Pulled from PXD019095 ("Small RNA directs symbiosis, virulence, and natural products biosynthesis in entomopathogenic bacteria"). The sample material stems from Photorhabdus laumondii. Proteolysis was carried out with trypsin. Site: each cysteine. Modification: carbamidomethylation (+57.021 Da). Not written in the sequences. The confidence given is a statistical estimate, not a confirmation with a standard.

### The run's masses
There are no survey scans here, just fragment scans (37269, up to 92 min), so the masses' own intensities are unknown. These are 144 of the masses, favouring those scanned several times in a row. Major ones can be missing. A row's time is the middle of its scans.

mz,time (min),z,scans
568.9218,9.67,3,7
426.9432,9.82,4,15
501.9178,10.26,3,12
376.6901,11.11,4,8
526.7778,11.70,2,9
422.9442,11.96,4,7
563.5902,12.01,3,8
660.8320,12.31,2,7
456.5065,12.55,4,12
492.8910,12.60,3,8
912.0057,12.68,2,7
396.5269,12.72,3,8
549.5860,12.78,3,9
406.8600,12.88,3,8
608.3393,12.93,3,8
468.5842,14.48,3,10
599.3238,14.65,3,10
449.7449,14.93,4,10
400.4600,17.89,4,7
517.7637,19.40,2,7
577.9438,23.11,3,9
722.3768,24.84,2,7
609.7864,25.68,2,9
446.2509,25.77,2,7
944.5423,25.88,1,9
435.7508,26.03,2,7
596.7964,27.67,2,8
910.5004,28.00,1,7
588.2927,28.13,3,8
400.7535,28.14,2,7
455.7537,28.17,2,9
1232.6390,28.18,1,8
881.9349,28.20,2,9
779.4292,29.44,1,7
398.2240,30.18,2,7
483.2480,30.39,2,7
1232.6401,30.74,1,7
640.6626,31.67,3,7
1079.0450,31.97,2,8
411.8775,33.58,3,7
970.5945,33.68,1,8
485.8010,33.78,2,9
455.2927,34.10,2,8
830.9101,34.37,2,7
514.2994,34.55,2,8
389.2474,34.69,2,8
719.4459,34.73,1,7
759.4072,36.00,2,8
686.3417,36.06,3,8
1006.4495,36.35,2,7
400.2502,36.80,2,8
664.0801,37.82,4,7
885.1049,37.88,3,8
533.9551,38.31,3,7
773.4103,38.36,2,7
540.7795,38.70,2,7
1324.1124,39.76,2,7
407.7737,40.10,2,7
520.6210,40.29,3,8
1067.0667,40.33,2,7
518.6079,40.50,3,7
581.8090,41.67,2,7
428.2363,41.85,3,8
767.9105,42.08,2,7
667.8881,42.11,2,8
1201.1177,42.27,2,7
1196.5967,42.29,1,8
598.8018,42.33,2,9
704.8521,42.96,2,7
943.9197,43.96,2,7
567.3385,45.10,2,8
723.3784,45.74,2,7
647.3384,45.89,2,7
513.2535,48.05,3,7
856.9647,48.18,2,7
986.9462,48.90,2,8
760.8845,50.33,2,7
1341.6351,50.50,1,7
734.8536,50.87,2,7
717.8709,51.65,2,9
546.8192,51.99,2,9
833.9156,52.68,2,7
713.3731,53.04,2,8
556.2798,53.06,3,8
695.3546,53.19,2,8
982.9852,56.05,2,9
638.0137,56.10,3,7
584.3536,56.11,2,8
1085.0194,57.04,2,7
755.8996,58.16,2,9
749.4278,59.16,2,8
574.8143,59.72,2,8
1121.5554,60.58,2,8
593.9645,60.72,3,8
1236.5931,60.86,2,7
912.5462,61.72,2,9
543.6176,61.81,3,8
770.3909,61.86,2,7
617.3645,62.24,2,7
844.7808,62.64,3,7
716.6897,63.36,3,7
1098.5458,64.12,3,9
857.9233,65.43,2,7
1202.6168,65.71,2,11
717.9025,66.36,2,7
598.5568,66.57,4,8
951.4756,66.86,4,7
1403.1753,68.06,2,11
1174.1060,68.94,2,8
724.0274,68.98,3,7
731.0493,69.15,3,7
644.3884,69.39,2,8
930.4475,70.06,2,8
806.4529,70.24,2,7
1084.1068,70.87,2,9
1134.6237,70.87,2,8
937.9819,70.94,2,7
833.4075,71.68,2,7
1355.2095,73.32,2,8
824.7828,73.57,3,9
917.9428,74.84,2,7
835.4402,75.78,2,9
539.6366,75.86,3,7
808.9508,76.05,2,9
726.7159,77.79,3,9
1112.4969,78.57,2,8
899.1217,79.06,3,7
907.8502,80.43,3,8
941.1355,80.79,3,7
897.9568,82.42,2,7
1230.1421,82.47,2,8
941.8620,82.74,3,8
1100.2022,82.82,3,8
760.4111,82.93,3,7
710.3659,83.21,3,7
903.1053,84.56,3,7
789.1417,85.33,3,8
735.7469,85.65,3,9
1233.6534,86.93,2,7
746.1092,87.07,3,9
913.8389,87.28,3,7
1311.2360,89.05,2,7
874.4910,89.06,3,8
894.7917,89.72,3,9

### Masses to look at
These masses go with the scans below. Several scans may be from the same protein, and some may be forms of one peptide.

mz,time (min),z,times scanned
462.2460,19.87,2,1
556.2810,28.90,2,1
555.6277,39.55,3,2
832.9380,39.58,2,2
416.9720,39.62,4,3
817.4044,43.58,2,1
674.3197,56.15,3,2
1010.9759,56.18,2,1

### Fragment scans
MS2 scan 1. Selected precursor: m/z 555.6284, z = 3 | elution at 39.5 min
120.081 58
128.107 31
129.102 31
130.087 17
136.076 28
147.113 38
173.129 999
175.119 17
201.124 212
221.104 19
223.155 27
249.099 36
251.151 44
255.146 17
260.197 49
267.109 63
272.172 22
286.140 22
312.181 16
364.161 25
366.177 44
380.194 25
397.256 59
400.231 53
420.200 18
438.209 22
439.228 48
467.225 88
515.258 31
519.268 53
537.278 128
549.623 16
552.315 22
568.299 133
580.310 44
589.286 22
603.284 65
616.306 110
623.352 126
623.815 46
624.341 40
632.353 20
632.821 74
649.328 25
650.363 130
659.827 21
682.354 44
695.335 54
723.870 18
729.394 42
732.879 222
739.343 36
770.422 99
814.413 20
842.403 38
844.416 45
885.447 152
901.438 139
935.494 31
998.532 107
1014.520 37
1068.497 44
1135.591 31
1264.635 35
Match: SLTVEHIDFPEHLK
Confidence: confident, 99%
From: ADP-L-glycero-D-manno-heptose-6-epimerase (hldD, Q7MY46)
Fragment annotation: 120.081 -> Imm-F, 129.102 -> y1-H2O, 130.087 -> y1-NH3, 147.113 -> y1, 173.129 -> a2, 201.124 -> b2, 223.155 -> internal HI-CO, 249.099 -> internal EH-H2O, 251.151 -> internal HI, 260.197 -> y2, 267.109 -> internal EH, 312.181 -> y5^2+, 364.161 -> internal PEH, 366.177 -> internal VEH, 380.194 -> internal EHI, 397.256 -> y3, 439.228 -> b8-H2O^2+, 467.225 -> internal TVEH, 549.623 -> precursor-H2O^3+, 568.299 -> y9^2+, 623.352 -> y5, 623.815 -> y10-H2O^2+, 632.821 -> y10^2+, 649.328 -> b6-H2O, 682.354 -> y11^2+, 723.870 -> y12-H2O^2+, 732.879 -> y12^2+, 770.422 -> y6, 885.447 -> y7, 998.532 -> y8, 1135.591 -> y9, 1264.635 -> y10

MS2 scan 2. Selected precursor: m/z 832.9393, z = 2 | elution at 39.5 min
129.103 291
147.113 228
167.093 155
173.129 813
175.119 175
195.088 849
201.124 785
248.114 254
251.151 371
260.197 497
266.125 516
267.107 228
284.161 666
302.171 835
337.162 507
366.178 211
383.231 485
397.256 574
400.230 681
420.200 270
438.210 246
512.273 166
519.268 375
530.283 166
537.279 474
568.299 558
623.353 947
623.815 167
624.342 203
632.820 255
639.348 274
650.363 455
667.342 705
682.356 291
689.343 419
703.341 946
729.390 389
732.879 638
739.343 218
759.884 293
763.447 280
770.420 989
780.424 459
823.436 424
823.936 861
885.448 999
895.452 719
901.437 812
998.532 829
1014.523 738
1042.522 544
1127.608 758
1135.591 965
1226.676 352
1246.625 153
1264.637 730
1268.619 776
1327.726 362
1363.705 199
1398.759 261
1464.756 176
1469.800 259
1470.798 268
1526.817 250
The same neutral mass as scan 1, in a different charge state and at about the same time. Shared peaks include that scan's y7, y8, y9, y9^2+, y10, y10^2+, y11^2+ and y12^2+.
Match: SLTVEHIDFPEHLK
Confidence: confident, 99%
From: ADP-L-glycero-D-manno-heptose-6-epimerase (hldD, Q7MY46)
Fragment annotation: 129.103 -> y1-H2O, 147.113 -> y1, 173.129 -> a2, 201.124 -> b2, 251.151 -> internal HI, 260.197 -> y2, 267.107 -> internal EH, 284.161 -> b3-H2O, 302.171 -> b3, 366.178 -> internal VEH, 383.231 -> b4-H2O, 397.256 -> y3, 512.273 -> b5-H2O, 530.283 -> b5, 568.299 -> y9^2+, 623.353 -> y5, 623.815 -> y10-H2O^2+, 632.820 -> y10^2+, 639.348 -> a6, 667.342 -> b6, 682.356 -> y11^2+, 703.341 -> b12^2+, 732.879 -> y12^2+, 759.884 -> b13^2+, 770.420 -> y6, 780.424 -> b7, 823.936 -> precursor-H2O^2+, 885.448 -> y7, 895.452 -> b8, 998.532 -> y8, 1014.523 -> a9, 1042.522 -> b9, 1135.591 -> y9, 1246.625 -> y10-H2O, 1264.637 -> y10, 1268.619 -> b11, 1363.705 -> y11, 1464.756 -> y12

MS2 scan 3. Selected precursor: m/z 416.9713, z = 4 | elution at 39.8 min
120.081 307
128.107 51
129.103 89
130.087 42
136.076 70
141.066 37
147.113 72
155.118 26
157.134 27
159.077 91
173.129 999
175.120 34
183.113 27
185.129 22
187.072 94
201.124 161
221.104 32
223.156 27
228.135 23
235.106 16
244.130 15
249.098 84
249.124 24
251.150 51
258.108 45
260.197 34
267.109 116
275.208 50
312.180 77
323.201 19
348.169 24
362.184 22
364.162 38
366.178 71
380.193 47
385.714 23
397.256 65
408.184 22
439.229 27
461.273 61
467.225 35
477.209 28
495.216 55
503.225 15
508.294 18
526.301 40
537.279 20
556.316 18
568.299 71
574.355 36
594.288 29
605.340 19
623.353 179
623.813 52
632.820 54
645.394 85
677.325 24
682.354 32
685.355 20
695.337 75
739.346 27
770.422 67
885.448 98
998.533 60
Same neutral mass as scan 1, in a different charge state and at about the same time. The peaks in common include scan 1's y5, y5^2+, y6, y7, y8, y9^2+, y10^2+ and y11^2+.
Match: SLTVEHIDFPEHLK
Confidence: confident, 99%
From: ADP-L-glycero-D-manno-heptose-6-epimerase (hldD, Q7MY46)
Fragment annotation: 120.081 -> Imm-F, 129.103 -> y1-H2O, 130.087 -> y1-NH3, 147.113 -> y1, 173.129 -> a2, 183.113 -> b2-H2O, 201.124 -> b2, 223.156 -> internal HI-CO, 249.098 -> internal EH-H2O, 251.150 -> internal HI, 260.197 -> y2, 267.109 -> internal EH, 312.180 -> y5^2+, 348.169 -> internal VEH-H2O, 362.184 -> internal EHI-H2O, 364.162 -> internal PEH, 366.178 -> internal VEH, 380.193 -> internal EHI, 385.714 -> y6^2+, 397.256 -> y3, 439.229 -> b8-H2O^2+, 467.225 -> internal TVEH, 495.216 -> internal EHID, 508.294 -> y4-H2O, 526.301 -> y4, 568.299 -> y9^2+, 605.340 -> y5-H2O, 623.353 -> y5, 623.813 -> y10-H2O^2+, 632.820 -> y10^2+, 682.354 -> y11^2+, 770.422 -> y6, 885.448 -> y7, 998.533 -> y8

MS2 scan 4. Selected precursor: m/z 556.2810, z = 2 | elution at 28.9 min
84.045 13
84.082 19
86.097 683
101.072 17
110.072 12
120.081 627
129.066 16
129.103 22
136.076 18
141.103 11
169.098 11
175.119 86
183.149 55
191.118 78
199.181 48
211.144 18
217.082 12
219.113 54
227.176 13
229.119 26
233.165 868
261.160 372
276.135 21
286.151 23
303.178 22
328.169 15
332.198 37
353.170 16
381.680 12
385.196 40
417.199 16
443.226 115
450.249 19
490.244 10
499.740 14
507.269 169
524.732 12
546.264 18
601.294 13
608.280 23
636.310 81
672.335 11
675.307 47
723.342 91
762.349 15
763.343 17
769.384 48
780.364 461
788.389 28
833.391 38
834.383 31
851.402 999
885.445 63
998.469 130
Match: LFAGSEGFQR
Confidence: confident, 99%
From: ADP-L-glycero-D-manno-heptose-6-epimerase (hldD, Q7MY46)
Fragment annotation: 84.045 -> Imm-E-H2O, 86.097 -> Imm-L/I, 101.072 -> Imm-Q, 120.081 -> Imm-F, 129.066 -> internal AG, 175.119 -> y1, 191.118 -> internal FA-CO, 217.082 -> internal SE, 219.113 -> internal FA, 233.165 -> a2, 261.160 -> b2, 276.135 -> internal FQ, 286.151 -> y2-NH3, 303.178 -> y2, 332.198 -> b3, 353.170 -> y6-H2O^2+, 381.680 -> y7-H2O^2+, 417.199 -> y8-H2O^2+, 450.249 -> y3, 490.244 -> y4-NH3, 499.740 -> y9^2+, 507.269 -> y4, 636.310 -> y5, 723.342 -> y6, 762.349 -> y7-H2O, 763.343 -> y7-NH3, 780.364 -> y7, 833.391 -> y8-H2O, 834.383 -> y8-NH3, 851.402 -> y8, 998.469 -> y9

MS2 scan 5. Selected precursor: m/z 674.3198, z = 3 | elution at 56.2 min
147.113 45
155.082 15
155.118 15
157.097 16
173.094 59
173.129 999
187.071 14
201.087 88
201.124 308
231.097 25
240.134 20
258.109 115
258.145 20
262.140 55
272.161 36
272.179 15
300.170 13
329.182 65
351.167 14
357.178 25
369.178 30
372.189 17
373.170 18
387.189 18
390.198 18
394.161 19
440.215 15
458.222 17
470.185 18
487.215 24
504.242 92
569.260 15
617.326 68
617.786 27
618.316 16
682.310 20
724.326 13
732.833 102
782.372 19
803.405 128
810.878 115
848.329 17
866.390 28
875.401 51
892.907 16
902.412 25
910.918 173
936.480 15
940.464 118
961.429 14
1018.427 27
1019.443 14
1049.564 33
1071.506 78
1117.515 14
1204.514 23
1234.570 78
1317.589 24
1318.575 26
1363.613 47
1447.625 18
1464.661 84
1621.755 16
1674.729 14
Match: TVAEGVTEYMHWLNQDK
Confidence: confident, 99%
From: ADP-L-glycero-D-manno-heptose-6-epimerase (hldD, Q7MY46)
Fragment annotation: 147.113 -> y1, 157.097 -> internal GV, 173.094 -> internal AE-CO, 173.129 -> a2, 187.071 -> internal EG, 201.087 -> internal AE, 201.124 -> b2, 231.097 -> internal TE, 240.134 -> internal GVT-H2O, 258.109 -> internal AEG, 258.145 -> internal GVT, 262.140 -> y2, 272.161 -> b3, 272.179 -> internal WL-CO, 300.170 -> internal WL, 357.178 -> internal VAEG, 372.189 -> y3-H2O, 373.170 -> y3-NH3, 387.189 -> internal EGVT, 390.198 -> y3, 394.161 -> internal TEY, 440.215 -> b5-H2O, 458.222 -> b5, 487.215 -> y4-NH3, 504.242 -> y4, 617.326 -> y5, 617.786 -> y9^2+, 682.310 -> y10^2+, 724.326 -> y11-NH3^2+, 732.833 -> y11^2+, 782.372 -> y12^2+, 803.405 -> y6, 810.878 -> y13^2+, 866.390 -> y14-H2O^2+, 875.401 -> y14^2+, 902.412 -> y15-NH3^2+, 910.918 -> y15^2+, 940.464 -> y7, 1071.506 -> y8, 1234.570 -> y9, 1363.613 -> y10, 1447.625 -> y11-NH3, 1464.661 -> y11

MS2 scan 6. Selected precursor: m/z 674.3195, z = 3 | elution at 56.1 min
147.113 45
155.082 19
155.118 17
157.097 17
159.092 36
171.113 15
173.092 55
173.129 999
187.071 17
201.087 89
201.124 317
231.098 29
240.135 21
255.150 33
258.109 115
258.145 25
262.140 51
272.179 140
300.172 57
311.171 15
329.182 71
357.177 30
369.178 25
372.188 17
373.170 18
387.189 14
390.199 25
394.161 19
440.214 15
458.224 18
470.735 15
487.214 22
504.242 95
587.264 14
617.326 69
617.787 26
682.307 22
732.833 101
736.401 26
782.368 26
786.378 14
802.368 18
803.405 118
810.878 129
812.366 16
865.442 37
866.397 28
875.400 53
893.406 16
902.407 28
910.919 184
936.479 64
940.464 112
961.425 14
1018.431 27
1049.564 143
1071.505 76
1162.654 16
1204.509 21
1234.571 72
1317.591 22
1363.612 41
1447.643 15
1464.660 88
The same precursor as scan 5 and at about the same time. Shared peaks include scan 5's y10, y10^2+, y11, y11^2+, y12^2+, y13^2+, y14^2+ and y15^2+.
Match: TVAEGVTEYMHWLNQDK
Confidence: confident, 99%
From: ADP-L-glycero-D-manno-heptose-6-epimerase (hldD, Q7MY46)
Fragment annotation: 147.113 -> y1, 157.097 -> internal GV, 159.092 -> Imm-W, 171.113 -> internal VA, 173.092 -> internal AE-CO, 173.129 -> a2, 187.071 -> internal EG, 201.087 -> internal AE, 201.124 -> b2, 231.098 -> internal TE, 240.135 -> internal GVT-H2O, 258.109 -> internal AEG, 258.145 -> internal GVT, 262.140 -> y2, 272.179 -> internal WL-CO, 300.172 -> internal WL, 357.177 -> internal VAEG, 372.188 -> y3-H2O, 373.170 -> y3-NH3, 387.189 -> internal EGVT, 390.199 -> y3, 394.161 -> internal TEY, 440.214 -> b5-H2O, 458.224 -> b5, 470.735 -> y7^2+, 487.214 -> y4-NH3, 504.242 -> y4, 617.326 -> y5, 617.787 -> y9^2+, 682.307 -> y10^2+, 732.833 -> y11^2+, 782.368 -> y12^2+, 786.378 -> y6-NH3, 802.368 -> y13-NH3^2+, 803.405 -> y6, 810.878 -> y13^2+, 866.397 -> y14-H2O^2+, 875.400 -> y14^2+, 902.407 -> y15-NH3^2+, 910.919 -> y15^2+, 940.464 -> y7, 1071.505 -> y8, 1234.571 -> y9, 1363.612 -> y10, 1447.643 -> y11-NH3, 1464.660 -> y11

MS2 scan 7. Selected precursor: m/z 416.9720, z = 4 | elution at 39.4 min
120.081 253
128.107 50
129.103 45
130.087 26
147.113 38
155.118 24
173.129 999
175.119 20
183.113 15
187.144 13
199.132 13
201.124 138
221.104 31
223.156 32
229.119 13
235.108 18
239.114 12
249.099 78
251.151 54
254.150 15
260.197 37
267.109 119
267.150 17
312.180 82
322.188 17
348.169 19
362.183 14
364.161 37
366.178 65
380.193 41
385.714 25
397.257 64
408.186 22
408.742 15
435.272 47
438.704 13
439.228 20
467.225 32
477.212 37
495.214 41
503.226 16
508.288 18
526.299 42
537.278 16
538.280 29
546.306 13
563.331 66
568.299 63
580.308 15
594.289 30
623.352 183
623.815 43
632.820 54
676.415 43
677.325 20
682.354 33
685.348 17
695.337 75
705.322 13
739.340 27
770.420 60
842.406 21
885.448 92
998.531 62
The same precursor as scan 3 and at about the same time. Shared peaks include that scan's y5^2+, y6, y6^2+, y7, y8, y9^2+, y10^2+ and y11^2+.
Match: SLTVEHIDFPEHLK
Confidence: confident, 99%
From: ADP-L-glycero-D-manno-heptose-6-epimerase (hldD, Q7MY46)
Fragment annotation: 120.081 -> Imm-F, 129.103 -> y1-H2O, 130.087 -> y1-NH3, 147.113 -> y1, 173.129 -> a2, 183.113 -> b2-H2O, 199.132 -> y3^2+, 201.124 -> b2, 223.156 -> internal HI-CO, 229.119 -> internal VE, 239.114 -> internal EH-CO, 249.099 -> internal EH-H2O, 251.151 -> internal HI, 260.197 -> y2, 267.109 -> internal EH, 312.180 -> y5^2+, 348.169 -> internal VEH-H2O, 362.183 -> internal EHI-H2O, 364.161 -> internal PEH, 366.178 -> internal VEH, 380.193 -> internal EHI, 385.714 -> y6^2+, 397.257 -> y3, 439.228 -> b8-H2O^2+, 467.225 -> internal TVEH, 495.214 -> internal EHID, 508.288 -> y4-H2O, 526.299 -> y4, 568.299 -> y9^2+, 623.352 -> y5, 623.815 -> y10-H2O^2+, 632.820 -> y10^2+, 682.354 -> y11^2+, 770.420 -> y6, 885.448 -> y7, 998.531 -> y8

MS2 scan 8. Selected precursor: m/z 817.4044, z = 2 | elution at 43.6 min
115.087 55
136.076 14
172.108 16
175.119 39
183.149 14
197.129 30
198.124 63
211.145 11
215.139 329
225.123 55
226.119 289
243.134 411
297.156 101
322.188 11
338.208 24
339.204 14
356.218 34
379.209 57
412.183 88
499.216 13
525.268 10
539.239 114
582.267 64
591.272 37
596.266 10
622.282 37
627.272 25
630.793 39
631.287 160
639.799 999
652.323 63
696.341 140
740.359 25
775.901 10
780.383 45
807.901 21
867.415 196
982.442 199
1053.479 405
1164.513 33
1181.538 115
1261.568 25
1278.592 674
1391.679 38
Match: EILPQADSQICGFR
Confidence: confident, 99%
From: ADP-L-glycero-D-manno-heptose-6-epimerase (hldD, Q7MY46)
Fragment annotation: 175.119 -> y1, 183.149 -> internal LP-CO, 198.124 -> internal PQ-CO, 211.145 -> internal LP, 215.139 -> a2, 225.123 -> b2-H2O, 226.119 -> internal PQ, 243.134 -> b2, 297.156 -> internal PQA, 322.188 -> y2, 338.208 -> b3-H2O, 339.204 -> internal LPQ, 356.218 -> b3, 379.209 -> y3, 412.183 -> internal PQAD, 499.216 -> internal PQADS, 539.239 -> y4, 582.267 -> y10-H2O^2+, 591.272 -> y10^2+, 627.272 -> internal PQADSQ, 630.793 -> y11-H2O^2+, 631.287 -> y11-NH3^2+, 639.799 -> y11^2+, 652.323 -> y5, 696.341 -> y12^2+, 780.383 -> y6, 867.415 -> y7, 982.442 -> y8, 1053.479 -> y9, 1164.513 -> y10-NH3, 1181.538 -> y10, 1261.568 -> y11-NH3, 1278.592 -> y11, 1391.679 -> y12

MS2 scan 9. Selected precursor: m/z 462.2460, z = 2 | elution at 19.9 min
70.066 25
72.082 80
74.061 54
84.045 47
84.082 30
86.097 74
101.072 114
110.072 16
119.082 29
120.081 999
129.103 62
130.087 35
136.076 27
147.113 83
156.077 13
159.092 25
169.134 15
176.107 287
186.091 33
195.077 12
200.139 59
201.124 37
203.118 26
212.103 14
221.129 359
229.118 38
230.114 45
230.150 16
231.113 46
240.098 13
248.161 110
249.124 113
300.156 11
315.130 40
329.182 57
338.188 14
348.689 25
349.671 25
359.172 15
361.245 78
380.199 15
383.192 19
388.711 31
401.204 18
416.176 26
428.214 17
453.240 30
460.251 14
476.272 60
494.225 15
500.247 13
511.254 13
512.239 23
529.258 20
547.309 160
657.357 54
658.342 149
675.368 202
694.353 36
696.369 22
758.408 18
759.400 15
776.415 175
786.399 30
Match: FTQADLTK
Confidence: confident, 99%
From: ADP-L-glycero-D-manno-heptose-6-epimerase (hldD, Q7MY46)
Fragment annotation: 74.061 -> Imm-T, 84.045 -> Imm-Q-NH3, 84.082 -> Imm-K-NH3, 86.097 -> Imm-L/I, 101.072 -> Imm-Q, 120.081 -> Imm-F, 129.103 -> y1-H2O, 130.087 -> y1-NH3, 147.113 -> y1, 201.124 -> internal DL-CO, 212.103 -> internal TQ-H2O, 221.129 -> a2, 229.118 -> internal DL, 230.114 -> internal TQ, 230.150 -> y2-H2O, 231.113 -> b2-H2O, 248.161 -> y2, 249.124 -> b2, 300.156 -> internal ADL, 315.130 -> internal QAD, 329.182 -> y6-H2O^2+, 338.188 -> y6^2+, 359.172 -> b3-H2O, 361.245 -> y3, 380.199 -> y7-NH3^2+, 388.711 -> y7^2+, 401.204 -> internal ADLT, 416.176 -> internal TQAD, 428.214 -> internal QADL, 453.240 -> precursor-H2O^2+, 476.272 -> y4, 547.309 -> y5, 657.357 -> y6-H2O, 675.368 -> y6, 758.408 -> y7-H2O, 759.400 -> y7-H2O isotope, 776.415 -> y7

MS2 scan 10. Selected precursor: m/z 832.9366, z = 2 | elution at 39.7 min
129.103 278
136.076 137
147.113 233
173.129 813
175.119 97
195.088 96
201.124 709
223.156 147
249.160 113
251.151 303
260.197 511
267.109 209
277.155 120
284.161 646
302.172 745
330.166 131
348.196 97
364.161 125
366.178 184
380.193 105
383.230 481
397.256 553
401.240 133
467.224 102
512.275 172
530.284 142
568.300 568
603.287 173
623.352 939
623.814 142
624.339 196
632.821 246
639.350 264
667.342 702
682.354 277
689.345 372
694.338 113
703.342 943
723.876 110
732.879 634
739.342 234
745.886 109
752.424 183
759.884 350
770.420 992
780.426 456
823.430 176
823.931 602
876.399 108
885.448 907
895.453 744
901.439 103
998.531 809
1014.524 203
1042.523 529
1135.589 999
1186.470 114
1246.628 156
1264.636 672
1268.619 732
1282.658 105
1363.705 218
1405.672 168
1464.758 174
Same neutral mass as scan 7, at another charge and at about the same time. Recurring here: scan 7's y3, y5, y6, y7, y8, y9^2+, y10^2+ and y11^2+.
Match: SLTVEHIDFPEHLK
Confidence: confident, 99%
From: ADP-L-glycero-D-manno-heptose-6-epimerase (hldD, Q7MY46)
Fragment annotation: 129.103 -> y1-H2O, 147.113 -> y1, 173.129 -> a2, 201.124 -> b2, 223.156 -> internal HI-CO, 251.151 -> internal HI, 260.197 -> y2, 267.109 -> internal EH, 284.161 -> b3-H2O, 302.172 -> b3, 330.166 -> internal TVE, 364.161 -> internal PEH, 366.178 -> internal VEH, 380.193 -> internal EHI, 383.230 -> b4-H2O, 397.256 -> y3, 401.240 -> b4, 467.224 -> internal TVEH, 512.275 -> b5-H2O, 530.284 -> b5, 568.300 -> y9^2+, 623.352 -> y5, 623.814 -> y10-H2O^2+, 632.821 -> y10^2+, 639.350 -> a6, 667.342 -> b6, 682.354 -> y11^2+, 694.338 -> b12-H2O^2+, 703.342 -> b12^2+, 723.876 -> y12-H2O^2+, 732.879 -> y12^2+, 752.424 -> a7, 759.884 -> b13^2+, 770.420 -> y6, 780.426 -> b7, 823.931 -> precursor-H2O^2+, 885.448 -> y7, 895.453 -> b8, 998.531 -> y8, 1014.524 -> a9, 1042.523 -> b9, 1135.589 -> y9, 1246.628 -> y10-H2O, 1264.636 -> y10, 1268.619 -> b11, 1363.705 -> y11, 1405.672 -> b12, 1464.758 -> y12

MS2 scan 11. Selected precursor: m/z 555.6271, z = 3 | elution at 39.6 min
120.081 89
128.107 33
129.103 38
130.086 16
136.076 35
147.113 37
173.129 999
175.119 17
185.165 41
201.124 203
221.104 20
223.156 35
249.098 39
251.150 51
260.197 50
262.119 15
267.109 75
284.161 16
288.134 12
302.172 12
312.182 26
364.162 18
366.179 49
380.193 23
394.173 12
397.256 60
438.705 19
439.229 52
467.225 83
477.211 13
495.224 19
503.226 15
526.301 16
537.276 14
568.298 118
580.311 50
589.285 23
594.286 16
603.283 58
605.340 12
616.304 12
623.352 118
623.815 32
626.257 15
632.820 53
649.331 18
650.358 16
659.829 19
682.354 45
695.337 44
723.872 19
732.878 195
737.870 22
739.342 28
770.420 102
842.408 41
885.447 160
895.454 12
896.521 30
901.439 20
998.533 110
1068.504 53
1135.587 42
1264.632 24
Same neutral mass as scan 7, in a different charge state and at about the same time. The peaks in common include that scan's y5, y5^2+, y6, y7, y8, y9^2+, y10^2+ and y11^2+.
Match: SLTVEHIDFPEHLK
Confidence: confident, 99%
From: ADP-L-glycero-D-manno-heptose-6-epimerase (hldD, Q7MY46)
Fragment annotation: 120.081 -> Imm-F, 129.103 -> y1-H2O, 130.086 -> y1-NH3, 147.113 -> y1, 173.129 -> a2, 201.124 -> b2, 223.156 -> internal HI-CO, 249.098 -> internal EH-H2O, 251.150 -> internal HI, 260.197 -> y2, 267.109 -> internal EH, 284.161 -> b3-H2O, 302.172 -> b3, 312.182 -> y5^2+, 364.162 -> internal PEH, 366.179 -> internal VEH, 380.193 -> internal EHI, 397.256 -> y3, 439.229 -> b8-H2O^2+, 467.225 -> internal TVEH, 495.224 -> internal EHID, 526.301 -> y4, 568.298 -> y9^2+, 605.340 -> y5-H2O, 623.352 -> y5, 623.815 -> y10-H2O^2+, 632.820 -> y10^2+, 649.331 -> b6-H2O, 682.354 -> y11^2+, 723.872 -> y12-H2O^2+, 732.878 -> y12^2+, 770.420 -> y6, 885.447 -> y7, 895.454 -> b8, 998.533 -> y8, 1135.587 -> y9, 1264.632 -> y10

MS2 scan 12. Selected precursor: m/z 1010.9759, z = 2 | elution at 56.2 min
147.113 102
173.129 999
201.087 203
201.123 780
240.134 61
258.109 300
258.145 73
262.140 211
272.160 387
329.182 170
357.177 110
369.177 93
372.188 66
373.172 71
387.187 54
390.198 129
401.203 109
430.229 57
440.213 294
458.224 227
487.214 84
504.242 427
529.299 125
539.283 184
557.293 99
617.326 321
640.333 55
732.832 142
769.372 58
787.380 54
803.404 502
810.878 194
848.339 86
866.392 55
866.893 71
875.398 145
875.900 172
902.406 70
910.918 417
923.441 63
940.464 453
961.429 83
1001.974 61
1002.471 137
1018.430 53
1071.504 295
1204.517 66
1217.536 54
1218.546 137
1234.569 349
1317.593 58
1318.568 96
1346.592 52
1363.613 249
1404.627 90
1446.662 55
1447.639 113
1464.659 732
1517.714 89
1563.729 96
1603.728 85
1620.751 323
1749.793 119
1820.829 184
The same neutral mass as scan 5, at another charge and at about the same time. The peaks in common include scan 5's y8, y9, y10, y11, y11^2+, y13^2+, y14^2+ and y15^2+.
Match: TVAEGVTEYMHWLNQDK
Confidence: confident, 99%
From: ADP-L-glycero-D-manno-heptose-6-epimerase (hldD, Q7MY46)
Fragment annotation: 147.113 -> y1, 173.129 -> a2, 201.087 -> internal AE, 201.123 -> b2, 240.134 -> internal GVT-H2O, 258.109 -> internal AEG, 258.145 -> internal GVT, 262.140 -> y2, 272.160 -> b3, 357.177 -> internal VAEG, 372.188 -> y3-H2O, 373.172 -> y3-NH3, 387.187 -> internal EGVT, 390.198 -> y3, 401.203 -> b4, 430.229 -> a5, 440.213 -> b5-H2O, 458.224 -> b5, 487.214 -> y4-NH3, 504.242 -> y4, 529.299 -> a6, 539.283 -> b6-H2O, 557.293 -> b6, 617.326 -> y5, 640.333 -> b7-H2O, 732.832 -> y11^2+, 769.372 -> b8-H2O, 787.380 -> b8, 803.404 -> y6, 810.878 -> y13^2+, 866.392 -> y14-H2O^2+, 866.893 -> y14-NH3^2+, 875.398 -> y14^2+, 875.900 -> y14^2+ isotope, 902.406 -> y15-NH3^2+, 910.918 -> y15^2+, 923.441 -> y7-NH3, 940.464 -> y7, 1001.974 -> precursor-H2O^2+, 1002.471 -> precursor-NH3^2+, 1071.504 -> y8, 1217.536 -> y9-NH3, 1218.546 -> b11, 1234.569 -> y9, 1346.592 -> y10-NH3, 1363.613 -> y10, 1404.627 -> b12, 1447.639 -> y11-NH3, 1464.659 -> y11, 1517.714 -> b13, 1563.729 -> y12, 1603.728 -> y13-NH3, 1620.751 -> y13, 1749.793 -> y14, 1820.829 -> y15

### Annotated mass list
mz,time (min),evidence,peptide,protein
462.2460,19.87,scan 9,FTQADLTK,hldD
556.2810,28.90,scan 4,LFAGSEGFQR,hldD
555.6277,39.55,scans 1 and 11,SLTVEHIDFPEHLK,hldD
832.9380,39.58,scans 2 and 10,SLTVEHIDFPEHLK,hldD
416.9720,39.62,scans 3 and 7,SLTVEHIDFPEHLK,hldD
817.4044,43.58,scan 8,EILPQADSQICGFR,hldD
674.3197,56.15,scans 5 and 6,TVAEGVTEYMHWLNQDK,hldD
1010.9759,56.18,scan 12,TVAEGVTEYMHWLNQDK,hldD

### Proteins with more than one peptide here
- Scans 1, 2, 3, 4, 5, 6, 7, 8, 9, 10, 11 and 12: 5 peptides of ADP-L-glycero-D-manno-heptose-6-epimerase (hldD, Q7MY46). These scans cover residues 153-166, 200-209, 258-271, 277-284 and 296-312 of its 312 residues.